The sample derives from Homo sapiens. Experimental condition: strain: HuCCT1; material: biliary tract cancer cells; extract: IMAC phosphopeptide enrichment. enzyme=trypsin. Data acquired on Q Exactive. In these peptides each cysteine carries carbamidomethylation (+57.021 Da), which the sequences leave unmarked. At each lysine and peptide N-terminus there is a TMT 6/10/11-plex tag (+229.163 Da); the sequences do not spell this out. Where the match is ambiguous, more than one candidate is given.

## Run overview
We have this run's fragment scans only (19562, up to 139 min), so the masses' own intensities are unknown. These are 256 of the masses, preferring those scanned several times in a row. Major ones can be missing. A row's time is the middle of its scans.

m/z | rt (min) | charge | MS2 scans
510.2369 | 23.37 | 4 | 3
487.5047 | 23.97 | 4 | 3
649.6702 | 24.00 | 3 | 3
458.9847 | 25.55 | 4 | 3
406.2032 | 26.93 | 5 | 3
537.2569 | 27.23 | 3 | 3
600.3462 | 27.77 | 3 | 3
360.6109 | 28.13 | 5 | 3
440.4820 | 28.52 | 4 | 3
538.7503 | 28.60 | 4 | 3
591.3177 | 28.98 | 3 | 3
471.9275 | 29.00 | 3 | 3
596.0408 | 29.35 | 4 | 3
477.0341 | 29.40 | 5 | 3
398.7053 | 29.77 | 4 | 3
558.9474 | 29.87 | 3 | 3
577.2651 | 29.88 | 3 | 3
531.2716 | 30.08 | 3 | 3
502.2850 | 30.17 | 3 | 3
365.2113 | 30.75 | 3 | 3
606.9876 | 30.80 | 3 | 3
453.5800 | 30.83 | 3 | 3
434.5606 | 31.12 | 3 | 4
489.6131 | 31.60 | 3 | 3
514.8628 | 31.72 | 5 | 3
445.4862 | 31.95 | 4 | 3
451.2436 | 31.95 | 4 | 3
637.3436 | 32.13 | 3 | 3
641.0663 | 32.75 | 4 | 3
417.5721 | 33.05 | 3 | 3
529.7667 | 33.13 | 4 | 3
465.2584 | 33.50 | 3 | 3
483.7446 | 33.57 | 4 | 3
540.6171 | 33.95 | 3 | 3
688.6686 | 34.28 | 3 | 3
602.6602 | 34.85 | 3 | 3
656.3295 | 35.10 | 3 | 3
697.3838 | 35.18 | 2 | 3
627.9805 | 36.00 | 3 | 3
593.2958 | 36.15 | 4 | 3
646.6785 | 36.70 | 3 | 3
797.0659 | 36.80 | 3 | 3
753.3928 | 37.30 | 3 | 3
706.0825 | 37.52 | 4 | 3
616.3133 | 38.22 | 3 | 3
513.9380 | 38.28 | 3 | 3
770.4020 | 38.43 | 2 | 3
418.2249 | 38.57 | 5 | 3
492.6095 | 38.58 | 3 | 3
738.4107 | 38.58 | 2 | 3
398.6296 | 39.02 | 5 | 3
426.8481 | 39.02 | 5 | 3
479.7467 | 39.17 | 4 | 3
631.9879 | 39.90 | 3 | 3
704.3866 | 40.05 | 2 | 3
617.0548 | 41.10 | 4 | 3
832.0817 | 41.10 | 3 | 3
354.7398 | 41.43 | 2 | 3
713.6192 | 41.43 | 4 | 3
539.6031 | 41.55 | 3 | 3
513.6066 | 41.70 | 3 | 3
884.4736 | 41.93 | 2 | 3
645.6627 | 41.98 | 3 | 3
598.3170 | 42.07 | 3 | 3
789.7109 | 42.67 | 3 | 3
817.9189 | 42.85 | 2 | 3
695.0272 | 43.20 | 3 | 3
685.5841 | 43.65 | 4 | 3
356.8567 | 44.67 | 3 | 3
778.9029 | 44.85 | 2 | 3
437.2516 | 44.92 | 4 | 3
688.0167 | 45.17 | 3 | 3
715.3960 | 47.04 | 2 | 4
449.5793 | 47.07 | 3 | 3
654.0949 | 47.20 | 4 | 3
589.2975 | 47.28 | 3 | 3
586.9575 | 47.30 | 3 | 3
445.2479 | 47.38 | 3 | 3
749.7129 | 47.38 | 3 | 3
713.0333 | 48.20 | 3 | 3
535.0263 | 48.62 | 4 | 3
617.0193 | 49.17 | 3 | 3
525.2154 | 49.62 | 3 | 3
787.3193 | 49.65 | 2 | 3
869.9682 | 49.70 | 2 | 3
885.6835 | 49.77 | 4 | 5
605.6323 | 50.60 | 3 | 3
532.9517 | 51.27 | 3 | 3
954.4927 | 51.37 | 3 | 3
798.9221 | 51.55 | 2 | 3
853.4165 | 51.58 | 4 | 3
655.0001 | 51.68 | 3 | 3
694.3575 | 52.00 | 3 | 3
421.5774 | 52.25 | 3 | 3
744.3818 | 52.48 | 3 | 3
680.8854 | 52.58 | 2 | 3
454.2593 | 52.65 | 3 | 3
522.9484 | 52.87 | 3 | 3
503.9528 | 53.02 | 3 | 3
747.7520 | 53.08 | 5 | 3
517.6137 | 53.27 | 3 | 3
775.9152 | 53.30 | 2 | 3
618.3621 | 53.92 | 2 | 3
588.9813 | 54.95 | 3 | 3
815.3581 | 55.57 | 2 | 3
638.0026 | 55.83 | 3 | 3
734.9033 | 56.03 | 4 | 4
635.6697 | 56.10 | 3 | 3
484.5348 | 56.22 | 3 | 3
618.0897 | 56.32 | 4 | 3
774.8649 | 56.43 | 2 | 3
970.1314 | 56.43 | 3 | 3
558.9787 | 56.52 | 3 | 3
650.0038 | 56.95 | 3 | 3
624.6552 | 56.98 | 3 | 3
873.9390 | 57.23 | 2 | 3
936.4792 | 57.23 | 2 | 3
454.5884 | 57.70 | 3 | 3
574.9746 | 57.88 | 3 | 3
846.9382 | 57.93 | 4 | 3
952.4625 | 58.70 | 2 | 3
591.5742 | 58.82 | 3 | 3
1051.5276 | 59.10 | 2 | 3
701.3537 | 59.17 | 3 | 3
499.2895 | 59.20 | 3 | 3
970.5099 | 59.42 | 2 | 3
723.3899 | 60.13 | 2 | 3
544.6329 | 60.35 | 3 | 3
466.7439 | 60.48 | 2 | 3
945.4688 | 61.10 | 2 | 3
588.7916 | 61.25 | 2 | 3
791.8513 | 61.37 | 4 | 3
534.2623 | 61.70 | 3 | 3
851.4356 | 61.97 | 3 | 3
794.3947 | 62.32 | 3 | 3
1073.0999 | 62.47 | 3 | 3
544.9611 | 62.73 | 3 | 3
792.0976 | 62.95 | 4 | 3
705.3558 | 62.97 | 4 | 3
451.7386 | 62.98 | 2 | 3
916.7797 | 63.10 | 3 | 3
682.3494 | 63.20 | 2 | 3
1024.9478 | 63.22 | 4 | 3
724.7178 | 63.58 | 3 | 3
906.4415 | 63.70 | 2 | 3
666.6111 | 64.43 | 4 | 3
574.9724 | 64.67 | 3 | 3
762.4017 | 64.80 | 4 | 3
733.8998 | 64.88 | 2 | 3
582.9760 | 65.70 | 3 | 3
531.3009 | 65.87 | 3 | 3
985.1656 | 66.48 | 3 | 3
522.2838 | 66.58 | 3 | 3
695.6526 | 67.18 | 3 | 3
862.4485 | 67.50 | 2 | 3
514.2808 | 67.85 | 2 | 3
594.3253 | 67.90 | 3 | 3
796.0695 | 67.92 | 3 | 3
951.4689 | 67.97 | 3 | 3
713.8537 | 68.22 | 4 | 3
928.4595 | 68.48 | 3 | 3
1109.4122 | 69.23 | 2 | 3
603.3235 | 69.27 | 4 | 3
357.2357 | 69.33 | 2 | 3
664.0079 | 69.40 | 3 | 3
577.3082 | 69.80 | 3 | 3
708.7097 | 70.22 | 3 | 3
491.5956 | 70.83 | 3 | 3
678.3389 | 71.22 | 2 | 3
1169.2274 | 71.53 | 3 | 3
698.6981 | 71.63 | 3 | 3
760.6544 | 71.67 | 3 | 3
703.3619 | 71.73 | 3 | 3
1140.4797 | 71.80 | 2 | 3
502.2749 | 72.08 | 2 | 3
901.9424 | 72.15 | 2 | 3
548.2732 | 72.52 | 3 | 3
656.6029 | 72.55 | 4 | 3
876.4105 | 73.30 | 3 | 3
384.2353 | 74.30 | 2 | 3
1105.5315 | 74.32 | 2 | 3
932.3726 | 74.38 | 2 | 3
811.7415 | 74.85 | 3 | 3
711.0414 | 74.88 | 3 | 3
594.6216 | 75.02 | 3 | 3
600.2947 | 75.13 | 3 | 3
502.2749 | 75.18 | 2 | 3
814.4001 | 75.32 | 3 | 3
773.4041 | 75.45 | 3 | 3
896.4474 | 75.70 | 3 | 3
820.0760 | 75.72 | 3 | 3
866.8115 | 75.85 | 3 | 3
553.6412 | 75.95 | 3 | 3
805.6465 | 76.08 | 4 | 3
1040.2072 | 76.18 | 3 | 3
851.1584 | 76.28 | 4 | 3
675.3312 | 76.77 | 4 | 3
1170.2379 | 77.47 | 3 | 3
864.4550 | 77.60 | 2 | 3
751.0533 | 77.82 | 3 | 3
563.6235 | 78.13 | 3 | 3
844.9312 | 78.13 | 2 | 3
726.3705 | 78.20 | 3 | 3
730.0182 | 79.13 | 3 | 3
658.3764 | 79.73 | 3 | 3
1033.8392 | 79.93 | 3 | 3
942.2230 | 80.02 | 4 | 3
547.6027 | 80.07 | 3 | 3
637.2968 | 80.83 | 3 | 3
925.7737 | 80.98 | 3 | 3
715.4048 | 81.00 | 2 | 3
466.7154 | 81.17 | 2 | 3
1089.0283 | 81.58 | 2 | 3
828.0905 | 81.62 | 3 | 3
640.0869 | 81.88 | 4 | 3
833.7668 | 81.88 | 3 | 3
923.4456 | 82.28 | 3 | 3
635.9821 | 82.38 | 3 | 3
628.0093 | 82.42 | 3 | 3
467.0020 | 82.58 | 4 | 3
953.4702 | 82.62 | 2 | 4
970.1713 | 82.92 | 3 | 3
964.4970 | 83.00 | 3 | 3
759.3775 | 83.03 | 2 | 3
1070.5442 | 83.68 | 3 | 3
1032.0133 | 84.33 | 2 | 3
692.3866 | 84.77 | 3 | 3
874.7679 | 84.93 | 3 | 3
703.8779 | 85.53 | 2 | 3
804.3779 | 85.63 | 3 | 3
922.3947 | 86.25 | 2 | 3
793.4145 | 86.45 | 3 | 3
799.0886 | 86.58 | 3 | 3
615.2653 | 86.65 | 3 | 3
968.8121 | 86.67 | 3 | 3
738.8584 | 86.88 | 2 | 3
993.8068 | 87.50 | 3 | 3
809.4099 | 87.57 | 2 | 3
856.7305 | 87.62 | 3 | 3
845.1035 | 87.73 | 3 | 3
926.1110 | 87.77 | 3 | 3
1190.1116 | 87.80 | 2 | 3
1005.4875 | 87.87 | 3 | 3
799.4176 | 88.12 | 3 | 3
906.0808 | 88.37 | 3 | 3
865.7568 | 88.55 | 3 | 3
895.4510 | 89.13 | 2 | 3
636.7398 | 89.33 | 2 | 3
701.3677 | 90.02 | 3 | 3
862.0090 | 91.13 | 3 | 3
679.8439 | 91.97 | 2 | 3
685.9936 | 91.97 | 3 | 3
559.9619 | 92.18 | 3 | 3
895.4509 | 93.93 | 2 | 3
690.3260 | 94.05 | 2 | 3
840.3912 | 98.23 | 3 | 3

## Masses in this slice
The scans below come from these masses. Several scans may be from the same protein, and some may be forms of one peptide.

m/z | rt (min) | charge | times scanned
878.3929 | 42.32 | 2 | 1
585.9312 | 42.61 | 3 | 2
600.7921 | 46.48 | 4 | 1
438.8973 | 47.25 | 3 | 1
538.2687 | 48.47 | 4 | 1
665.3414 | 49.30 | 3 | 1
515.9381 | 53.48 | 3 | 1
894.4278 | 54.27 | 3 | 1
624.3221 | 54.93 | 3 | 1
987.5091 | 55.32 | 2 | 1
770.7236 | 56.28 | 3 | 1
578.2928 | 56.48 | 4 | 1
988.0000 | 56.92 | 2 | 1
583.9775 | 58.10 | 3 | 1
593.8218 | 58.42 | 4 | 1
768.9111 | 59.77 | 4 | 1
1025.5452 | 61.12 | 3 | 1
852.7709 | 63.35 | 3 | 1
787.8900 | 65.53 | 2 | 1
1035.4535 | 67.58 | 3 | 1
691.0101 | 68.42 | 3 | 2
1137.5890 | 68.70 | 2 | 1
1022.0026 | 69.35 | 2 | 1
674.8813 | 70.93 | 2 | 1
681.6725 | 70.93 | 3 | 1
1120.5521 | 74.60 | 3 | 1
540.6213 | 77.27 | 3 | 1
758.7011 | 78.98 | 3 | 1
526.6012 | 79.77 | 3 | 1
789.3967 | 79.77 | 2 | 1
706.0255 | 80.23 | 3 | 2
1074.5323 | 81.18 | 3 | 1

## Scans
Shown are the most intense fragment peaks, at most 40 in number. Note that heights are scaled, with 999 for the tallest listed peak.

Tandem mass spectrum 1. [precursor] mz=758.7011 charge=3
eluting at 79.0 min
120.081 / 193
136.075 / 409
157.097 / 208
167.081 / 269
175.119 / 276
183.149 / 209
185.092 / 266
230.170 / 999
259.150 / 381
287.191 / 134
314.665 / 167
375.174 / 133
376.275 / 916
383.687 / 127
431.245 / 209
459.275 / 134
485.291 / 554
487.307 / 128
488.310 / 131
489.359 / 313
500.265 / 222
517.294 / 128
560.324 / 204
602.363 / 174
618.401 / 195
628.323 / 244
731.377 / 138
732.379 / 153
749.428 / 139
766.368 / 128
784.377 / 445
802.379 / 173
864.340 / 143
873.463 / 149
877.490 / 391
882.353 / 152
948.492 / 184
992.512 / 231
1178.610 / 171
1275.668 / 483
Candidate peptides:
#1 GSGS(ph)QSSVPSVDQFTGVGIR	90%
Source protein: Structural maintenance of chromosomes protein 3 (SMC3, Q9UQE7)
Labelled peaks:
ion	m/z
imm(F)	120.081
y1	175.119
cleaved tag	230.170
b1	287.191
b3	431.245
b4-98	500.265
y6	602.363
b5-98	628.323
y14^2	731.377
y7	749.428
b7-98	802.379
y8	877.490
b7-18	882.353
y9	992.512
y11	1178.610
y12	1275.668

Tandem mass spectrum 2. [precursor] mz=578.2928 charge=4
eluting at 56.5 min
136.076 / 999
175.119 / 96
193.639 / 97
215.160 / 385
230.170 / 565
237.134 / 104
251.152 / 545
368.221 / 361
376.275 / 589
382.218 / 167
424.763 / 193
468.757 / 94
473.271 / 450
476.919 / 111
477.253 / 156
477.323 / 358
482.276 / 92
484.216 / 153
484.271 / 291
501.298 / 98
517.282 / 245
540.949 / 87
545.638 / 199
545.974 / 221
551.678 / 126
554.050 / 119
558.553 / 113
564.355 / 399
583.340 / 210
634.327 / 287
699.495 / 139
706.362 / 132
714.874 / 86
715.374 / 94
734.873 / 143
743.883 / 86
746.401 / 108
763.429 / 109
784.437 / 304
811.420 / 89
Candidate peptides:
#1 RDVYLS(ph)PRDDGYSTK	99%
Source protein: RNA-binding motif protein, X chromosome (RBMX, P38159) (or a close relative)
Labelled peaks:
ion	m/z
imm(Y)	136.076
b1^2	193.639
cleaved tag	230.170
b2^2	251.152
y1	376.275
b4^2	382.218
b6-98^2	473.271
y2	477.323
internal PRDD	484.216
b2-17	484.271
b2	501.298
y3	564.355
b3-17	583.340
y9^2	634.327
b10-98^2	714.874
b10-98^2 M+1	715.374
b4-17	746.401
b4	763.429
y5	784.437

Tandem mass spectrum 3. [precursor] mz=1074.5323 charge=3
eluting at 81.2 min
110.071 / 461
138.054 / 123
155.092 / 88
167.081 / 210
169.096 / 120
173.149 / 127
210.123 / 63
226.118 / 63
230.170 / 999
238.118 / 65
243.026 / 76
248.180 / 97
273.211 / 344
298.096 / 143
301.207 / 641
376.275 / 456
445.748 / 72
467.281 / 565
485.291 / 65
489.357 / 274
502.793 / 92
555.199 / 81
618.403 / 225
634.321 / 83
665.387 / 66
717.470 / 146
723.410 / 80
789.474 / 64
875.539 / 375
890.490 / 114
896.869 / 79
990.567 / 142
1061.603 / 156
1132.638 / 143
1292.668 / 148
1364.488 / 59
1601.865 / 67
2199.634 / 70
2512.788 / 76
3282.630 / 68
Candidate peptides:
#1 APSPT(ph)GPALISGAS(ph)PVHCAADGTVELK	55%
#2 APSPT(ph)GPALIS(ph)GASPVHCAADGTVELK	20%
#3 APS(ph)PTGPALISGAS(ph)PVHCAADGTVELK	15%
#4 APS(ph)PTGPALIS(ph)GASPVHCAADGTVELK	5%
These differ only in where the modification sits.
Source protein: Putative Polycomb group protein ASXL2 (ASXL2, Q76L83)
Labelled peaks under the best match:
ion	m/z
imm(H)	110.071
internal PA	169.096
internal GPA	226.118
cleaved tag	230.170
a1	273.211
internal HC	298.096
b1	301.207
y1	376.275
b3-18	467.281
b3	485.291
y2	489.357
y3	618.403
b5-98	665.387
y4	717.470
y6	875.539
b8-98	890.490
y7	990.567
y8	1061.603
y9	1132.638
y10	1292.668

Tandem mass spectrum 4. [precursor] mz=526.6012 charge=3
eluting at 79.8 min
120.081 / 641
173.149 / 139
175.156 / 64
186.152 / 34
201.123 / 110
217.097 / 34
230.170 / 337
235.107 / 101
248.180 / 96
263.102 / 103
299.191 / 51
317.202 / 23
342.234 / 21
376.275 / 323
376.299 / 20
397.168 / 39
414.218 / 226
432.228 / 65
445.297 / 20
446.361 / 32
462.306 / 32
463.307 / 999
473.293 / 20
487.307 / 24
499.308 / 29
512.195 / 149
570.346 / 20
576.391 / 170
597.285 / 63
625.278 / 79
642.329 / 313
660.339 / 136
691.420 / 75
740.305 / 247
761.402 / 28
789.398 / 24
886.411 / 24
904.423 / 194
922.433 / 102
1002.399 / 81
Candidate peptides:
#1 S(ph)DLDFDISK	99%
Source protein: U3 small nucleolar ribonucleoprotein protein MPP10 (MPHOSPH10, O00566)
Labelled peaks:
ion	m/z
imm(F)	120.081
internal IS	201.123
cleaved tag	230.170
internal DF-28	235.107
internal DF	263.102
y1	376.275
b1	397.168
b2-98	414.218
y2-18	445.297
y2	463.307
b2	512.195
y3	576.391
a3	597.285
b3	625.278
b4-98	642.329
y4	691.420
b4	740.305
b5-98	789.398
b6-98	904.423
b6	1002.399

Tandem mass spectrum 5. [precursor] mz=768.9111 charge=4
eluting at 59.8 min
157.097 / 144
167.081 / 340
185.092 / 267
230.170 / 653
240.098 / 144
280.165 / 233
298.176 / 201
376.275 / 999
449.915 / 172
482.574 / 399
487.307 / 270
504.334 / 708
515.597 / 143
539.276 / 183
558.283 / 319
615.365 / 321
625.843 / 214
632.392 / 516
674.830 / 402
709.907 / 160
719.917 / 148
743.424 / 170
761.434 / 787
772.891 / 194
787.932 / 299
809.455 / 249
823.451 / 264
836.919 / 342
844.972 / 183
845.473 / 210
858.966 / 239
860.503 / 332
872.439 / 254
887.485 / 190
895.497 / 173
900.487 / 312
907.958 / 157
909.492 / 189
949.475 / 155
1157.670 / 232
Candidate peptides:
#1 RNS(ph)VERPAEPVAGAATPSLVEQQK	99%
Source protein: Death-inducer obliterator 1 (DIDO1, Q9BTC0)
Labelled peaks:
ion	m/z
internal PS-28	157.097
internal PS-18	167.081
internal PS	185.092
cleaved tag	230.170
internal PSL-18	280.165
internal PSL	298.176
y1	376.275
b10^3	482.574
y2	504.334
b11^3	515.597
b12^3	539.276
b13^3	558.283
y3-17	615.365
b9-98^2	625.843
y3	632.392
b9^2	674.830
y4-18	743.424
y4	761.434
b11^2	772.891
b13-98^2	787.932
b14-98^2	823.451
b13^2	836.919
b15-98^2	858.966
y5	860.503
b14^2	872.439
b15^2	907.958
b16-98^2	909.492
b16-18^2	949.475
y8	1157.670

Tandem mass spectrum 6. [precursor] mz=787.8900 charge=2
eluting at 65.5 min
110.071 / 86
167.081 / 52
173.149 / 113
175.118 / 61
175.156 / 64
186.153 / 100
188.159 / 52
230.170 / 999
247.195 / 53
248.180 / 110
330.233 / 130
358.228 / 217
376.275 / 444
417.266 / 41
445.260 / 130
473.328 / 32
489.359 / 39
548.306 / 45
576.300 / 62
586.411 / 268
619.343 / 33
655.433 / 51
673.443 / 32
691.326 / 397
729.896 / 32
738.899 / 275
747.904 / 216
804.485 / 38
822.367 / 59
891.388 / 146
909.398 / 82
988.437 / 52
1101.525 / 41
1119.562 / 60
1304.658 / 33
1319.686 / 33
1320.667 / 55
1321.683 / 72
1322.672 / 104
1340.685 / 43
Candidate peptides:
#1 QSMDMS(ph)PIK	99%
Source protein: ATP-dependent RNA helicase DHX8 (DHX8, Q14562)
Labelled peaks:
ion	m/z
cleaved tag	230.170
a1	330.233
b1	358.228
y1	376.275
a2	417.266
b2	445.260
y2	489.359
a3	548.306
b3	576.300
y3	586.411
y4-98	655.433
b4	691.326
parent-98^2	738.899
b5	822.367
b6-98	891.388
b7-98	988.437
b8-98	1101.525
y8-98	1119.562

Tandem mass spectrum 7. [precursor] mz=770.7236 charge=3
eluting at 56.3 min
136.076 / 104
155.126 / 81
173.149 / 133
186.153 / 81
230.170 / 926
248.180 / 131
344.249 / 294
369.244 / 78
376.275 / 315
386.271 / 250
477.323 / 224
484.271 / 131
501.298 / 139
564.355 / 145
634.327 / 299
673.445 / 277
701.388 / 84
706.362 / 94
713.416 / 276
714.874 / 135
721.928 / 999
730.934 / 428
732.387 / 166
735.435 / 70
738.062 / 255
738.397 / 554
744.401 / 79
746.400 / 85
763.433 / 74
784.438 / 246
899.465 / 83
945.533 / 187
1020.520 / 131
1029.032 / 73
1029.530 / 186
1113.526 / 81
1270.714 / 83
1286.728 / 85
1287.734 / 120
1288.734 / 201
Same neutral mass as scan 2, in a different charge state and at about the same time. Recurring here: scan 2's b2, b4, y1, y2, y3, y5 and y9^2.
Candidate peptides:
#1 RDVYLS(ph)PRDDGYSTK	99%
Source protein: RNA-binding motif protein, X chromosome (RBMX, P38159) (or a close relative)
Labelled peaks:
ion	m/z
imm(Y)	136.076
cleaved tag	230.170
y1	376.275
b1	386.271
y2	477.323
b2-17	484.271
b2	501.298
y3	564.355
y9^2	634.327
b10-98^2	714.874
a4	735.435
parent-98^3	738.062
parent-98^3 M+1	738.397
b4-17	746.400
b4	763.433
y5	784.438
y6	899.465
b6-98	945.533

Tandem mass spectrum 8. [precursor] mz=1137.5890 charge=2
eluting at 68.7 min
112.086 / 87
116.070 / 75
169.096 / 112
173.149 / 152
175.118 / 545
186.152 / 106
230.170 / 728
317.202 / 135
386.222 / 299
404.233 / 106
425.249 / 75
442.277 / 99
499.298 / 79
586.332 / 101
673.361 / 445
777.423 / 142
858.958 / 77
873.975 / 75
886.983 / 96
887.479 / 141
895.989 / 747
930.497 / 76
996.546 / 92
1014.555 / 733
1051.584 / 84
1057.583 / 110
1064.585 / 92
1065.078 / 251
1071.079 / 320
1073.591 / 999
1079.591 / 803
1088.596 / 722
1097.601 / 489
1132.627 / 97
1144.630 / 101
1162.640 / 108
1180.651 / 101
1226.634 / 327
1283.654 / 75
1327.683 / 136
Candidate peptides:
#1 SS(ph)PPLRTPDVLESSGPAVR	85%
#2 SSPPLRT(ph)PDVLESSGPAVR	10%
These differ only in where the modification sits.
Source protein: Ribosomal protein S6 kinase alpha-4 (RPS6KA4, O75676)
Labelled peaks under the best match:
ion	m/z
imm(R-17)	112.086
internal PA	169.096
y1	175.118
cleaved tag	230.170
b1	317.202
b2-98	386.222
y4-17	425.249
y4	442.277
y5	499.298
y6	586.332
y7	673.361
y17-18^2	886.983
y17-17^2	887.479
y17^2	895.989
y18-98^2	930.497
y10-18	996.546
y10	1014.555
parent-98^2	1088.596
b9-98	1162.640
y12	1226.634
y13	1327.683

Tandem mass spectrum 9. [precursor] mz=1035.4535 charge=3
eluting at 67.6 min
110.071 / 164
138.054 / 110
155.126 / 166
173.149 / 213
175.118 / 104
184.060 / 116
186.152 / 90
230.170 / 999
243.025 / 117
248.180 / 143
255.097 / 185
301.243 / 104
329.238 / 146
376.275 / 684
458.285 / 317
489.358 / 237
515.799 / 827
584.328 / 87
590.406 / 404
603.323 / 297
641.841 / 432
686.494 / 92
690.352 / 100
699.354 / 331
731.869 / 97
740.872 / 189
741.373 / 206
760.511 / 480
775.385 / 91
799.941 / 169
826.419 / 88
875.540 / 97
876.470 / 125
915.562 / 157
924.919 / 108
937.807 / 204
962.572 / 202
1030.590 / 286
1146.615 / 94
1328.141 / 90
Candidate peptides:
#1 VKGGDDHDDT(ph)S(ph)DS(ph)DSDGLTLK	95%
Source protein: Death-inducer obliterator 1 (DIDO1, Q9BTC0)
Labelled peaks:
ion	m/z
imm(H)	110.071
cleaved tag	230.170
a1	301.243
b1	329.238
y1	376.275
b5^2	458.285
y2	489.358
b6^2	515.799
b7^2	584.328
y3	590.406
b8^2	641.841
b2	686.494
b9-18^2	690.352
b9^2	699.354
b10-98^2	740.872
b10-98^2 M+1	741.373
y5	760.511
y6	875.540
b5	915.562
y7	962.572
b6	1030.590
y9-98	1146.615

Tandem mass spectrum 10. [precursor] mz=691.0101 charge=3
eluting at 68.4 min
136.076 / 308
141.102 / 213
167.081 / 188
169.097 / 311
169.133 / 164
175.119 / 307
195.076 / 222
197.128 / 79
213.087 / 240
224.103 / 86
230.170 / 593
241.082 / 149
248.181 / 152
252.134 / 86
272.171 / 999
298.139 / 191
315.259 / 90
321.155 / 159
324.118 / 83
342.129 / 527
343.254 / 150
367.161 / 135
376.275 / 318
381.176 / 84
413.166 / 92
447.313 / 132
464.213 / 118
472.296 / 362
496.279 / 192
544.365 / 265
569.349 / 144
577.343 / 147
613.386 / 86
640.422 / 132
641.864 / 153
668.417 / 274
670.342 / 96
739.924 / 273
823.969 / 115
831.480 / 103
Candidate peptides:
#1 LEPVYS(ph)PPGSPPPGDPR	50%
#2 LEPVYSPPGS(ph)PPPGDPR	40%
These differ only in where the modification sits.
Source protein: Ribosomal protein S6 kinase alpha-4 (RPS6KA4, O75676)
Labelled peaks under the best match:
ion	m/z
imm(Y)	136.076
y1	175.119
cleaved tag	230.170
internal PPG	252.134
y2	272.171
a1	315.259
b1	343.254
internal PPGD	367.161
internal PPPGD	464.213
b2	472.296
b3	569.349
a4	640.422
b4	668.417
b5	831.480

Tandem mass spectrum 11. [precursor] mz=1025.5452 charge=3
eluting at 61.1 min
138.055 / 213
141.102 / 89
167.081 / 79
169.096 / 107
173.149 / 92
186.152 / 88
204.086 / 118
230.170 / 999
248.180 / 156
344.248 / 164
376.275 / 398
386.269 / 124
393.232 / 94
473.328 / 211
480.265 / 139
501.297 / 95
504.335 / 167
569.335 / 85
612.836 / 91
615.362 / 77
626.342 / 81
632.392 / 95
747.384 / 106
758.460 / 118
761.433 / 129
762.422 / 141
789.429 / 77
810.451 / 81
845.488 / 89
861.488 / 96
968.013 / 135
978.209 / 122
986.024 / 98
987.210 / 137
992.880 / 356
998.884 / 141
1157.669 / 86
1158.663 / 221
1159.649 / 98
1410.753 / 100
Candidate peptides:
#1 RNSVERPAEPVAGAAT(ph)PSLVEQQK as its M+2 isotope	65%
#2 RN(deam)SVERPAEPVAGAAT(ph)PSLVEQQK as its M+1 isotope	10%
#3 RNS(ph)VERPAEPVAGAATPSLVEQQK as its M+2 isotope	5%
#4 other	20%
Source protein: Death-inducer obliterator 1 (DIDO1, Q9BTC0)
Labelled peaks under the best match:
ion	m/z
cleaved tag	230.170
y1	376.275
b1	386.269
y2	504.335
b3-18	569.335
y3-17	615.362
y3	632.392
y4	761.433
y8	1157.669
y8 M+1	1158.663

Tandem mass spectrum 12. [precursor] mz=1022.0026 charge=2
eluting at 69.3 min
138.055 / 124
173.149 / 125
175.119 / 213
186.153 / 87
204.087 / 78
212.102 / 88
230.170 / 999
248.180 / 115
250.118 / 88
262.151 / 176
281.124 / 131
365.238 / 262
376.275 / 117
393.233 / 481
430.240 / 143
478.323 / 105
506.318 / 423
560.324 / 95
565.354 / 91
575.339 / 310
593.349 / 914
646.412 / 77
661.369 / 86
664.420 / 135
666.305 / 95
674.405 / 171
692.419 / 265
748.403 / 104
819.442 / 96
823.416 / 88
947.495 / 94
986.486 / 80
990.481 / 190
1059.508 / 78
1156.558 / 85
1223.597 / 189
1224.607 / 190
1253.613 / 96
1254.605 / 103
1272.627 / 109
Candidate peptides:
#1 YLSVPPS(ph)PNISTSESR	99%
Source protein: Death-inducer obliterator 1 (DIDO1, Q9BTC0)
Labelled peaks:
ion	m/z
y1	175.119
internal PN	212.102
cleaved tag	230.170
y2	262.151
a1	365.238
b1	393.233
a2	478.323
b2	506.318
a3	565.354
b3-18	575.339
b3	593.349
a4	664.420
y6	666.305
b4-18	674.405
b4	692.419
y9	990.481
y10-98	1059.508
y11-98	1156.558
y12-98	1253.613

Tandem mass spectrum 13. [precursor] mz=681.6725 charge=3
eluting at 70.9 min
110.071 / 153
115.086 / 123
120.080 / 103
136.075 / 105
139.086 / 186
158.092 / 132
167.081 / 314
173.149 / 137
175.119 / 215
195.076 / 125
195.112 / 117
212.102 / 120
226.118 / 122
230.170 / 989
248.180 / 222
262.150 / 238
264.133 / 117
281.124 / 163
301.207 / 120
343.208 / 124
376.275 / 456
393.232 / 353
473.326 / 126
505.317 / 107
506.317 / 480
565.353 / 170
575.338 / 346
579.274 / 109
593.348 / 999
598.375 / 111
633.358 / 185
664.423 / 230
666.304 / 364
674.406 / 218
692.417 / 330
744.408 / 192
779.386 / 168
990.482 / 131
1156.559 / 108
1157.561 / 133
The same neutral mass as scan 12, at another charge, but 2 min later. Shared peaks include scan 12's b1, b2, b3, b4, y1, y2, y6 and y9.
Candidate peptides:
#1 YLSVPPS(ph)PNISTSESR	99%
Source protein: Death-inducer obliterator 1 (DIDO1, Q9BTC0)
Labelled peaks:
ion	m/z
imm(Y)	136.075
y1-17	158.092
y1	175.119
internal PP	195.112
internal PN	212.102
cleaved tag	230.170
y2	262.150
b1	393.232
b2	506.317
a3	565.353
b3-18	575.338
y5	579.274
b3	593.348
a4	664.423
y6	666.304
b4-18	674.406
b4	692.417
y7	779.386
y9	990.482
y11-98	1156.559
y11-98 M+1	1157.561

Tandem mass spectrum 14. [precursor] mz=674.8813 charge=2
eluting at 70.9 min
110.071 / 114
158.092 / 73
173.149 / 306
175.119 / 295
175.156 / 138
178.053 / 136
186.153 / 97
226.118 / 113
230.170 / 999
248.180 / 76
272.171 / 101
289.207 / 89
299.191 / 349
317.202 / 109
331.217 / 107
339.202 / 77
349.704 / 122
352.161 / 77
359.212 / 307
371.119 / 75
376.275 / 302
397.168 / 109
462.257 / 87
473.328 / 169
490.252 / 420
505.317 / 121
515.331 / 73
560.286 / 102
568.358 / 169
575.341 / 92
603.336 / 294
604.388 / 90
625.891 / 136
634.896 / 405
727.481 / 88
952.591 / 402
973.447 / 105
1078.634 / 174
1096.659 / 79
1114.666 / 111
Candidate peptides:
#1 S(ph)PQLVAAVVR	70%
#2 other	30%
Source protein: Junction plakoglobin (JUP, P14923), if the peptide is right
Labelled peaks:
ion	m/z
y1-17	158.092
y1	175.119
cleaved tag	230.170
y6-17^2	299.191
internal PQL	339.202
b1	397.168
y5	515.331
parent-98^2	625.891
y7	727.481
y9	952.591

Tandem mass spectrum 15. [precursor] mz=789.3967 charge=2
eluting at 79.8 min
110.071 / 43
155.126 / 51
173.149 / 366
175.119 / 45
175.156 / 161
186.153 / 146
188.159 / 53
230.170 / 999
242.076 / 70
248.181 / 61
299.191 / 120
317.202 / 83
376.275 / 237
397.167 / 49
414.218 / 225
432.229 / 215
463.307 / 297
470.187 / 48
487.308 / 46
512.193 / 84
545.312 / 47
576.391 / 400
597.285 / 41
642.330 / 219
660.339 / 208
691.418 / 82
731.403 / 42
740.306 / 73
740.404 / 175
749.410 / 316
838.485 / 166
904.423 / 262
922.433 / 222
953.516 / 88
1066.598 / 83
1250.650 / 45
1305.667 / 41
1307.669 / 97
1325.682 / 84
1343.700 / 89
The same neutral mass as scan 4, at another charge and at about the same time. Shared peaks include that scan's b1, b2, b4, y1, y2, y3 and y4.
Candidate peptides:
#1 S(ph)DLDFDISK	99%
Source protein: U3 small nucleolar ribonucleoprotein protein MPP10 (MPHOSPH10, O00566)
Labelled peaks:
ion	m/z
cleaved tag	230.170
y1	376.275
b1	397.167
b2-98	414.218
y2	463.307
b2	512.193
y3	576.391
a3	597.285
b4-98	642.330
y4	691.418
b4	740.306
parent-98^2	740.404
y5	838.485
b6-98	904.423
y6	953.516
y7	1066.598

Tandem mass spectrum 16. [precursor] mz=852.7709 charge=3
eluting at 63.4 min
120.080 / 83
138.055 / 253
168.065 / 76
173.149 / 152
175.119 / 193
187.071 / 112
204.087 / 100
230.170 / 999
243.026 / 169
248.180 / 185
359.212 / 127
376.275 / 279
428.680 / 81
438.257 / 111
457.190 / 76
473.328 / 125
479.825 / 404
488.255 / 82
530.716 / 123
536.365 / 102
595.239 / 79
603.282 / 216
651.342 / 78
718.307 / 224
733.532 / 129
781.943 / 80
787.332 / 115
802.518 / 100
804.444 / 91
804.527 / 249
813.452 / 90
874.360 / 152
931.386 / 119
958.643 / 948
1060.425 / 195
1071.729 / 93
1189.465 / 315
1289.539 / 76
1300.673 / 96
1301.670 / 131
Candidate peptides:
#1 EEDDS(ph)SGEEVVIPQKK	60%
#2 EEDDSS(ph)GEEVVIPQKK	35%
These differ only in where the modification sits.
Source protein: Nucleolin (NCL, P19338)
Labelled peaks under the best match:
ion	m/z
internal GE	187.071
cleaved tag	230.170
b1	359.212
y1	376.275
y4^2	479.825
b2	488.255
y5^2	536.365
b3	603.282
b4	718.307
y2	733.532
b5-98	787.332
b6-98	874.360
b7-98	931.386
y4	958.643
b8-98	1060.425
y5	1071.729
b9-98	1189.465

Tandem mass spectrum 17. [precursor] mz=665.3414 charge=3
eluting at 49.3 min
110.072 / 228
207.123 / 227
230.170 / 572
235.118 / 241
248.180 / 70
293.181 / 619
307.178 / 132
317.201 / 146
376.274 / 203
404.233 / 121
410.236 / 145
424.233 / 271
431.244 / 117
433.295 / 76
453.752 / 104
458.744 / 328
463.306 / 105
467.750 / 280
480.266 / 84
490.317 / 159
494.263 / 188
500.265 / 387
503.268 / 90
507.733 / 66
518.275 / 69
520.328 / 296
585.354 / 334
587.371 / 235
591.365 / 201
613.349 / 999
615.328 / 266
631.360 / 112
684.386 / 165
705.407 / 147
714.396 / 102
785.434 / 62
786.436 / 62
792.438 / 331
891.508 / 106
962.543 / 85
Candidate peptides:
#1 SNSLPHS(ph)AVSNAGSK	50%
#2 SNS(ph)LPHSAVSNAGSK	45%
These differ only in where the modification sits.
Source protein: WD repeat-containing protein 20 (WDR20, Q8TBZ3)
Labelled peaks under the best match:
ion	m/z
imm(H)	110.072
internal PH-28	207.123
cleaved tag	230.170
internal PH	235.118
b1	317.201
y1	376.274
b6-18^2	424.233
b2	431.244
y2	463.306
b7-98^2	467.750
b3-18	500.265
b8-98^2	503.268
b7-18^2	507.733
b3	518.275
y3	520.328
y4	591.365
b4-18	613.349
b4	631.360
y5	705.407
y6	792.438
y7	891.508
y8	962.543

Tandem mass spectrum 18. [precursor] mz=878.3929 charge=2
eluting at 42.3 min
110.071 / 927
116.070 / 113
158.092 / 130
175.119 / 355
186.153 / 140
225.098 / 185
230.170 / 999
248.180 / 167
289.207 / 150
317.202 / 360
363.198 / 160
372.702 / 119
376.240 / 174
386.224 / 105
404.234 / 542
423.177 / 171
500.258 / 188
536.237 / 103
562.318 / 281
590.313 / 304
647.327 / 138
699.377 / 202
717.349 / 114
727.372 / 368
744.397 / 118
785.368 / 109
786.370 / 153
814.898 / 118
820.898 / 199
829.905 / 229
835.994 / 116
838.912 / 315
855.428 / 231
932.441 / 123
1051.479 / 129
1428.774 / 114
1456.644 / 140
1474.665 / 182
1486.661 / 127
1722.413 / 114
Candidate peptides:
#1 SSWHQSS(ph)FHSTR	70%
#2 SSWHQS(ph)SFHSTR	30%
These differ only in where the modification sits.
Source protein: Plakophilin-2 (PKP2, Q99959)
Labelled peaks under the best match:
ion	m/z
imm(H)	110.071
y1-17	158.092
y1	175.119
internal HS	225.098
cleaved tag	230.170
a1	289.207
b1	317.202
y3	363.198
a2	376.240
b2-18	386.224
b2	404.234
y4	500.258
a3	562.318
b3	590.313
y5	647.327
a4	699.377
b4	727.372
b5	855.428

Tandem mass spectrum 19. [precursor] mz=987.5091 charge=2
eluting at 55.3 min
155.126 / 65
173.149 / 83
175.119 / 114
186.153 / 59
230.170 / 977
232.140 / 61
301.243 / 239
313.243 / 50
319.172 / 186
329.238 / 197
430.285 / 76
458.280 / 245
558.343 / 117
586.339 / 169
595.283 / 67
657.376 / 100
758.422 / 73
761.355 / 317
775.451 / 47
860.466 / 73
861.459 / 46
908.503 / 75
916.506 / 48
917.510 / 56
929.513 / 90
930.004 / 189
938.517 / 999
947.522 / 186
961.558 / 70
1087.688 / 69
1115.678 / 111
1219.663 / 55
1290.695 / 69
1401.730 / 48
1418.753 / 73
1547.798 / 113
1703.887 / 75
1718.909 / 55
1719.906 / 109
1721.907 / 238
Candidate peptides:
#1 VEQATKPS(ph)FESGR	99%
Source protein: RNA-binding motif protein, X chromosome (RBMX, P38159)
Labelled peaks:
ion	m/z
y1	175.119
cleaved tag	230.170
y2	232.140
a1	301.243
y3	319.172
b1	329.238
a2	430.285
b2	458.280
b6^2	558.343
b3	586.339
y5	595.283
b4	657.376
b5	758.422
y7-98	761.355
parent-98^2	938.517
a6	1087.688
b6	1115.678
y9-98	1219.663
y10-98	1290.695
y11-98	1418.753
y12-98	1547.798

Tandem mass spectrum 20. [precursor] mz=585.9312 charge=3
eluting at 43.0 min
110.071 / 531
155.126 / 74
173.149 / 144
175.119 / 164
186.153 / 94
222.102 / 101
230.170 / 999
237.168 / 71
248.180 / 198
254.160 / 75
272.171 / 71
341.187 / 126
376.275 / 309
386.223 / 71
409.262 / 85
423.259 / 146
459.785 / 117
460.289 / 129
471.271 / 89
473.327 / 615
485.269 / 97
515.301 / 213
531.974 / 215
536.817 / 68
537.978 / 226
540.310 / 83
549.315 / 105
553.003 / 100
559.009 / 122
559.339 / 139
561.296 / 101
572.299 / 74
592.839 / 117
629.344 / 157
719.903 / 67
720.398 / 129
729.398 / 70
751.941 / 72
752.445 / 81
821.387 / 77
Candidate peptides:
#1 S(ph)SWHQSSFHSTR	50%
#2 SS(ph)WHQSSFHSTR	35%
#3 other	15%
These differ only in where the modification sits.
Source protein: Plakophilin-2 (PKP2, Q99959)
Labelled peaks under the best match:
ion	m/z
imm(H)	110.071
y1	175.119
cleaved tag	230.170
b2-98	386.223
b3-98	572.299
y7	821.387

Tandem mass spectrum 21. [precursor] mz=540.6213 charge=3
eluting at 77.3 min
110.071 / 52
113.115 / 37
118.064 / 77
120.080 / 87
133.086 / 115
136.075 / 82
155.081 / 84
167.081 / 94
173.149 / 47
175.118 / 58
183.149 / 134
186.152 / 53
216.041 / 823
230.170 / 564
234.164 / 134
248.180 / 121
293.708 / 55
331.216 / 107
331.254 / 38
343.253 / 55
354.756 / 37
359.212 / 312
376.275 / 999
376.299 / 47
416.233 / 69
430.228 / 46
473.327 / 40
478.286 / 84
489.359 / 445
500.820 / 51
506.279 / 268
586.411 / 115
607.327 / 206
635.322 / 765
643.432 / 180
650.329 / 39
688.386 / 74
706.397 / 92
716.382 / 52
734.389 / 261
Candidate peptides:
#1 EFEVY(ph)GPIK	99%
Source protein: U1 small nuclear ribonucleoprotein 70 kDa (SNRNP70, P08621)
Labelled peaks:
ion	m/z
imm(F)	120.080
imm(Y)	136.075
internal GP	155.081
imm(Y(ph))	216.041
cleaved tag	230.170
y3^2	293.708
a1	331.216
b1	359.212
y1	376.275
a2	478.286
y2	489.359
b2	506.279
y3	586.411
a3	607.327
b3	635.322
y4	643.432
a4	706.397
b4-18	716.382
b4	734.389

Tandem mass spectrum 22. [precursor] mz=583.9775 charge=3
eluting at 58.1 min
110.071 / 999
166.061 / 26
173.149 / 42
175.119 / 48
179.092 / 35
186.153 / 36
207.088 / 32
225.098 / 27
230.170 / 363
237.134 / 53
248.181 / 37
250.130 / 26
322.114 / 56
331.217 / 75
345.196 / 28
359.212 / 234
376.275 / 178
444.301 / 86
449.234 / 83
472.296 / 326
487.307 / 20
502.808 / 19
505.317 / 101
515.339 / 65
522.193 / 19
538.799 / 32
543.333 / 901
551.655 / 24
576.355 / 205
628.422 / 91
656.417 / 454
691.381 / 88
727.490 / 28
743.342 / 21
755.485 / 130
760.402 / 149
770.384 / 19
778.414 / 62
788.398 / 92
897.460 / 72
Candidate peptides:
#1 EIAIVHS(ph)DAEK	99%
Source protein: Pinin (PNN, Q9H307)
Labelled peaks:
ion	m/z
imm(H)	110.071
cleaved tag	230.170
internal VH	237.134
a1	331.217
b1	359.212
y1	376.275
a2	444.301
y6-98^2	449.234
b2	472.296
y2-18	487.307
y2	505.317
a3	515.339
b8-98^2	538.799
b3	543.333
y3	576.355
a4	628.422
b4	656.417
y4	691.381
a5	727.490
b5	755.485
y5-98	760.402
y6-98	897.460

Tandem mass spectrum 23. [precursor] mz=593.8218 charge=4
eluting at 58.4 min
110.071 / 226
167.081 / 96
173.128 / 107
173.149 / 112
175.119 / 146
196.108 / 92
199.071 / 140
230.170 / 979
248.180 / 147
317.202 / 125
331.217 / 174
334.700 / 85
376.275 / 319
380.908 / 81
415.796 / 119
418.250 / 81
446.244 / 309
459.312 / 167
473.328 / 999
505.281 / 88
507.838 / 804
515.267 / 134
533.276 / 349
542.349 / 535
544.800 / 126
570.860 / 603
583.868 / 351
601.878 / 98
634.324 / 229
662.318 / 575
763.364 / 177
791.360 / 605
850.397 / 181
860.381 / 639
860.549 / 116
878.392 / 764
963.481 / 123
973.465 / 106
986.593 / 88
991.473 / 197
Candidate peptides:
#1 SESQ(deam)ES(ph)LVTSPSKPK	90%
Source protein: Putative Polycomb group protein ASXL2 (ASXL2, Q76L83)
Labelled peaks:
ion	m/z
cleaved tag	230.170
b1	317.202
y1	376.275
y3^2	415.796
a2	418.250
b2	446.244
y4^2	459.312
y2	473.328
a3	505.281
y5^2	507.838
b3-18	515.267
b3	533.276
y6-18^2	542.349
y7^2	601.878
a4	634.324
b4	662.318
a5	763.364
b5	791.360
b6-98	860.381
b7-98	973.465

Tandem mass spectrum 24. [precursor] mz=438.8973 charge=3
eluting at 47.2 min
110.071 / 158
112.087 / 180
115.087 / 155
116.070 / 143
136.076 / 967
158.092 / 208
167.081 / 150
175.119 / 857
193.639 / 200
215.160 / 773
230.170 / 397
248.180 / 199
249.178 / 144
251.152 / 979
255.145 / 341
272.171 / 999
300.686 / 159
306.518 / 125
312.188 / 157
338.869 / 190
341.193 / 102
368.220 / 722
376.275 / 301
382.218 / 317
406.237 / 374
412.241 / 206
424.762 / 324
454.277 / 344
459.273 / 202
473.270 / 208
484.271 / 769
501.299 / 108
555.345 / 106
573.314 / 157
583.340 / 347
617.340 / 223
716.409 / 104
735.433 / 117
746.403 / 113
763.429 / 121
Compared with scan 2, this peptide measures about 995.47 Da lighter. The peaks in common include that scan's b1^2, b2, b2^2, b4 and b4^2.
Candidate peptides:
#1 RDVYLS(ph)PR	99%
Source protein: RNA-binding motif protein, X chromosome (RBMX, P38159) (or a close relative)
Labelled peaks:
ion	m/z
imm(R-17)	112.087
imm(Y)	136.076
y1-17	158.092
y1	175.119
b1^2	193.639
cleaved tag	230.170
b2^2	251.152
y2-17	255.145
y2	272.171
b3^2	300.686
y3-98	341.193
b4^2	382.218
parent-98^3	406.237
y4-98	454.277
b6-98^2	473.270
b2-17	484.271
b2	501.299
b3-17	583.340
y5-98	617.340
y6-98	716.409
a4	735.433
b4-17	746.403
b4	763.429

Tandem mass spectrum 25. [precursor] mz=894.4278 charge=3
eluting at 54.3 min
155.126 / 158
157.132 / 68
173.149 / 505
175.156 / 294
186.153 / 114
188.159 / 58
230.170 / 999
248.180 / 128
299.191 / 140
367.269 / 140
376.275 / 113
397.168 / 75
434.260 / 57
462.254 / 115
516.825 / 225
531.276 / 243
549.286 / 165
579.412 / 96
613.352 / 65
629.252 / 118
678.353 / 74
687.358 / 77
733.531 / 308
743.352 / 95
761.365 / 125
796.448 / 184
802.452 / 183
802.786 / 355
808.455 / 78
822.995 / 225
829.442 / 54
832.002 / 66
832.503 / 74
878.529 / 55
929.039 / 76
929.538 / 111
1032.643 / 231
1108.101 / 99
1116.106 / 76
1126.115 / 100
Candidate peptides:
#1 S(ph)YS(ph)PDGKES(ph)PSDKK	75%
#2 other	25%
Source protein: Matrin-3 (MATR3, P43243), if the peptide is right
Labelled peaks:
ion	m/z
cleaved tag	230.170
y2^2	367.269
y1	376.275
b1	397.168
b2-98	462.254
y5^2	516.825
b3-98	629.252
y2	733.531
y9-98^2	822.995
y11-98^2	929.039
y11-98^2 M+1	929.538
y5	1032.643

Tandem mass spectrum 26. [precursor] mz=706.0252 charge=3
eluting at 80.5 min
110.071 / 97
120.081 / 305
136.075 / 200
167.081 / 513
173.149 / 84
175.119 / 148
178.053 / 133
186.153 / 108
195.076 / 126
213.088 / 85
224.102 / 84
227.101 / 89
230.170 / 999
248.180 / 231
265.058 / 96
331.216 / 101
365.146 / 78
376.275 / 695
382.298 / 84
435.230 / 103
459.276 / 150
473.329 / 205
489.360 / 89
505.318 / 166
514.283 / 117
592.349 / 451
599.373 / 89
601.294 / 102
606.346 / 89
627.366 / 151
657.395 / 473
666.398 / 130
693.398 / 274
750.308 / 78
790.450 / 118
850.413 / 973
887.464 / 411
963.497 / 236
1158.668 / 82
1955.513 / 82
Candidate peptides:
#1 TQFEDLVPS(ph)PTSEK	99%
Source protein: Dystrobrevin alpha (DTNA, Q9Y4J8)
Labelled peaks:
ion	m/z
imm(F)	120.081
cleaved tag	230.170
internal PS(ph)	265.058
b1	331.216
y1	376.275
b2	459.276
y2	505.318
y3	592.349
b3	606.346
y4	693.398
y5	790.450
b5	850.413
b6	963.497

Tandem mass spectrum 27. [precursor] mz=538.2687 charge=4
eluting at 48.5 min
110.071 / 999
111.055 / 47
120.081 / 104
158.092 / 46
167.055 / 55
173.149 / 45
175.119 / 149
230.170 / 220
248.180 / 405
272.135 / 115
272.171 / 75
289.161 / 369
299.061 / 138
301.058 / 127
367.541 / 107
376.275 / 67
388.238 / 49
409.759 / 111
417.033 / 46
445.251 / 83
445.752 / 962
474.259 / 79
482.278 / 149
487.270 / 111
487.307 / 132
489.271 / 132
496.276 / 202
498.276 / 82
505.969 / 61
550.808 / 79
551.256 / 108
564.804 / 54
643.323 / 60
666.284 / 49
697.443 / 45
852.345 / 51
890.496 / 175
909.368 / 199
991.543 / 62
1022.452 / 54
Candidate peptides: unidentified

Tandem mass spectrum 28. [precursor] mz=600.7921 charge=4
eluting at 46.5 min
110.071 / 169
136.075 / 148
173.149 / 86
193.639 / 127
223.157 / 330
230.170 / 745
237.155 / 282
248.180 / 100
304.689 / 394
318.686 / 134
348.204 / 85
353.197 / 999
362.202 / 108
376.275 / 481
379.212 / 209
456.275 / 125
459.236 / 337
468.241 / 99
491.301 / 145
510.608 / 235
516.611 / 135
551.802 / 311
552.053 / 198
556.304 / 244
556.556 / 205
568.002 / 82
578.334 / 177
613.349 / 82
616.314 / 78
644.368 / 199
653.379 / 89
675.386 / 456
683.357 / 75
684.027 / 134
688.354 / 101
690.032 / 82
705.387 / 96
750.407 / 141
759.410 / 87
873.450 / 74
Candidate peptides:
#1 RSYS(ph)PDGKES(ph)PSDK	99%
Source protein: Matrin-3 (MATR3, P43243)
Labelled peaks:
ion	m/z
imm(Y)	136.075
b1^2	193.639
cleaved tag	230.170
b2^2	237.155
b3^2	318.686
b4-98^2	353.197
y1	376.275
b2-17	456.275
b6-98^2	459.236
y2	491.301
y3	578.334
y8-98^2	644.368
y4	675.386
b4-98	705.387
y10-98^2	750.407
y6-98	873.450

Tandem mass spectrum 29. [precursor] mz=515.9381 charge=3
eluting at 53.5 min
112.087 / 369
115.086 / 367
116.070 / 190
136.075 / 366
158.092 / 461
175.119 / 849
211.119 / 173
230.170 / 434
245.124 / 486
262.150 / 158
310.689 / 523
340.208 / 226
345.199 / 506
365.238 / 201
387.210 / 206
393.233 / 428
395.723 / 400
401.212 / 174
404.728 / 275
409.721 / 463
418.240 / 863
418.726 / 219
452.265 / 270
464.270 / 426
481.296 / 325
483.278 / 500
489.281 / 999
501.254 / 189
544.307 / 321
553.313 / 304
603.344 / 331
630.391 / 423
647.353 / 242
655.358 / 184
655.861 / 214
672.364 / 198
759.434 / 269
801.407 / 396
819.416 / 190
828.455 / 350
Candidate peptides:
#1 YARS(ph)EIVGVSR	99%
Source protein: Plakophilin-2 (PKP2, Q99959)
Labelled peaks:
ion	m/z
imm(R-17)	112.087
imm(Y)	136.075
y1-17	158.092
y1	175.119
cleaved tag	230.170
y2-17	245.124
y2	262.150
b3^2	310.689
b4-98^2	345.199
a1	365.238
b1	393.233
y4-17	401.212
b5-98^2	409.721
y4	418.240
b2	464.270
parent-98^3	483.278
b8-98^2	544.307
b3-17	603.344
y6	630.391
y7	759.434
y8-98	828.455

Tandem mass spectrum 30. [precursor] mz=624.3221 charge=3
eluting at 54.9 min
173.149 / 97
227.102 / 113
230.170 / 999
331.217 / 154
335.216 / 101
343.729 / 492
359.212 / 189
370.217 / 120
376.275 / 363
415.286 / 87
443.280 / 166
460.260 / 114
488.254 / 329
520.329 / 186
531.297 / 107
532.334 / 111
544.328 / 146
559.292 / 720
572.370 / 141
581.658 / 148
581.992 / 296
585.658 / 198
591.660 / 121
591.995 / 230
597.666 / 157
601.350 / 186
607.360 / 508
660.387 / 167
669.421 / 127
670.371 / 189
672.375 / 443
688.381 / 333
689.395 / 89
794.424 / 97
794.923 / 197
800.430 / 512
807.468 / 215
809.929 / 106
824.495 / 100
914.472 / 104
Candidate peptides:
#1 EEALQMSS(ph)PGRK	75%
#2 EEALQMS(ph)SPGRK	25%
These differ only in where the modification sits.
Source protein: Putative Polycomb group protein ASXL2 (ASXL2, Q76L83)
Labelled peaks under the best match:
ion	m/z
cleaved tag	230.170
a1	331.217
y4-17^2	335.216
y4^2	343.729
b1	359.212
y1	376.275
a2	460.260
b2	488.254
a3	531.297
b3	559.292
y3-17	572.370
parent-98^3	591.660
parent-98^3 M+1	591.995
y4-17	669.421
b4	672.375
b5	800.430

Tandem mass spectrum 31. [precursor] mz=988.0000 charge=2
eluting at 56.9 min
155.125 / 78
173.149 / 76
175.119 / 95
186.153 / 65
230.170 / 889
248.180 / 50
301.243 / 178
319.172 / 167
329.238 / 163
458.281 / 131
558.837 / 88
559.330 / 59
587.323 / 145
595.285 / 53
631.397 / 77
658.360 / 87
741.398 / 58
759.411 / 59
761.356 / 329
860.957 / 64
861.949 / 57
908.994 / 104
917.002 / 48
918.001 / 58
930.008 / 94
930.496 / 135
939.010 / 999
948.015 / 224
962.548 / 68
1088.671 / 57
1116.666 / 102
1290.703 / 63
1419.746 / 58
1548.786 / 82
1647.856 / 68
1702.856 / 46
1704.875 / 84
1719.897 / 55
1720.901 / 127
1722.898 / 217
Compared with scan 19, the neutral mass is about 0.98 Da heavier. Shared peaks include that scan's b1, b2, y1, y3 and y5. Shifted by that mass: that scan's b3 to 587.323, b4 to 658.360.
Candidate peptides:
#1 VEQ(deam)AT(ph)KPSFESGR	85%
#2 other	15%
Source protein: RNA-binding motif protein, X chromosome (RBMX, P38159)
Labelled peaks:
ion	m/z
y1	175.119
cleaved tag	230.170
a1	301.243
y3	319.172
b1	329.238
b2	458.281
a3	559.330
b3	587.323
y5	595.285
b4	658.360
b5-98	741.398
y7-18	761.356
parent-98^2	939.010
y10-98	1290.703
y11-98	1419.746
y12-98	1548.786

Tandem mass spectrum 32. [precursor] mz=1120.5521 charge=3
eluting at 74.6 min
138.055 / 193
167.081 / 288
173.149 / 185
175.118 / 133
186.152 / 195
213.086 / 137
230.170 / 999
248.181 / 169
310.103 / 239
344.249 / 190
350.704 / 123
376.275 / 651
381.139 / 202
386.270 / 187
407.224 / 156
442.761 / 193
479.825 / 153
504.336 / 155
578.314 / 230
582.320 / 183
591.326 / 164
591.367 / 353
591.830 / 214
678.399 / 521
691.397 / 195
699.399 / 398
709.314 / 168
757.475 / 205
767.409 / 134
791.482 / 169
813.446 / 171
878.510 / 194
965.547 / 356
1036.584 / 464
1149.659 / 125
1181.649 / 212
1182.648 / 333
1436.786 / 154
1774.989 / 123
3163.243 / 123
Candidate peptides: none found

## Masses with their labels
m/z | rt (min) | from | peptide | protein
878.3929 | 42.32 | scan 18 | SSWHQSS(ph)FHSTR (site uncertain) | PKP2
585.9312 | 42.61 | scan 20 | S(ph)SWHQSSFHSTR (site uncertain) | PKP2
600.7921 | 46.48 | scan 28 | RSYS(ph)PDGKES(ph)PSDK | MATR3
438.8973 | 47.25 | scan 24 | RDVYLS(ph)PR | RBMX (or a close relative)
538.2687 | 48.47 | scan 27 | unknown | -
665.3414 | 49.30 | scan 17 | SNSLPHS(ph)AVSNAGSK (site uncertain) | WDR20
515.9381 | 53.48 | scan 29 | YARS(ph)EIVGVSR | PKP2
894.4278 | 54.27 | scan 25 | S(ph)YS(ph)PDGKES(ph)PSDKK (uncertain) | MATR3, if the peptide is right
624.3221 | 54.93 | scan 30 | EEALQMSS(ph)PGRK (site uncertain) | ASXL2
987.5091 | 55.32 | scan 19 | VEQATKPS(ph)FESGR | RBMX
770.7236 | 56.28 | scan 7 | RDVYLS(ph)PRDDGYSTK | RBMX (or a close relative)
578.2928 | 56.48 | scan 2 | RDVYLS(ph)PRDDGYSTK | RBMX (or a close relative)
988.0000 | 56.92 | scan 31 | VEQ(deam)AT(ph)KPSFESGR | RBMX
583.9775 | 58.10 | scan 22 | EIAIVHS(ph)DAEK | PNN
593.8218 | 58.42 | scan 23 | SESQ(deam)ES(ph)LVTSPSKPK | ASXL2
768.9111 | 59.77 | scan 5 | RNS(ph)VERPAEPVAGAATPSLVEQQK | DIDO1
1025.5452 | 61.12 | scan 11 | RNSVERPAEPVAGAAT(ph)PSLVEQQK as its M+2 isotope (modification uncertain) | DIDO1
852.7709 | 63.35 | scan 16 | EEDDS(ph)SGEEVVIPQKK (site uncertain) | NCL
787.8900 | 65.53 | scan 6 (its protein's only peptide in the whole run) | QSMDMS(ph)PIK | DHX8 (rests on one peptide)
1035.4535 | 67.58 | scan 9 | VKGGDDHDDT(ph)S(ph)DS(ph)DSDGLTLK | DIDO1
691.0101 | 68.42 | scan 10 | LEPVYS(ph)PPGSPPPGDPR (site uncertain) | RPS6KA4
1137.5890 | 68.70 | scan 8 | SS(ph)PPLRTPDVLESSGPAVR (site uncertain) | RPS6KA4
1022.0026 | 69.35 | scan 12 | YLSVPPS(ph)PNISTSESR | DIDO1
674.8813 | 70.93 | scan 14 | S(ph)PQLVAAVVR (uncertain) | JUP, if the peptide is right
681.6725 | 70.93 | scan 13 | YLSVPPS(ph)PNISTSESR | DIDO1
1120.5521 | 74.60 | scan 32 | unknown | -
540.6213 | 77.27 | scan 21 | EFEVY(ph)GPIK | SNRNP70
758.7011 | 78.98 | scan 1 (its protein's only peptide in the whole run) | GSGS(ph)QSSVPSVDQFTGVGIR | SMC3 (rests on one peptide)
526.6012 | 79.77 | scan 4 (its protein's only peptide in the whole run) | S(ph)DLDFDISK | MPHOSPH10 (rests on one peptide)
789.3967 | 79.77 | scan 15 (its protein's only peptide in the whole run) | S(ph)DLDFDISK | MPHOSPH10 (rests on one peptide)
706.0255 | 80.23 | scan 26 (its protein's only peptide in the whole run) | TQFEDLVPS(ph)PTSEK | DTNA (rests on one peptide)
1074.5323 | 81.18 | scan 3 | APSPT(ph)GPALISGAS(ph)PVHCAADGTVELK (site uncertain) | ASXL2

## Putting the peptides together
- Scans 2, 7, 19, 24 and 31: 3 peptides of RNA-binding motif protein, X chromosome (RBMX, P38159). These scans cover residues 81-93 and 203-217 of its 391 residues. 2 of the peptides could also come from a close relative.
- Scans 3, 23 and 30: 3 peptides of Putative Polycomb group protein ASXL2 (ASXL2, Q76L83). These scans cover residues 433-444, 515-529 and 832-858 of its 1435 residues.
- Scans 5, 9, 11, 12 and 13: 3 peptides of Death-inducer obliterator 1 (DIDO1, Q9BTC0). These scans cover residues 142-162, 1024-1039 and 1454-1477 of its 2240 residues.
- Scans 8 and 10: 2 peptides of Ribosomal protein S6 kinase alpha-4 (RPS6KA4, O75676). These scans cover residues 338-354 and 681-699 of its 772 residues.
- Scans 18, 20 and 29: 2 peptides of Plakophilin-2 (PKP2, Q99959). These scans cover residues 194-204 and 288-299 of its 881 residues.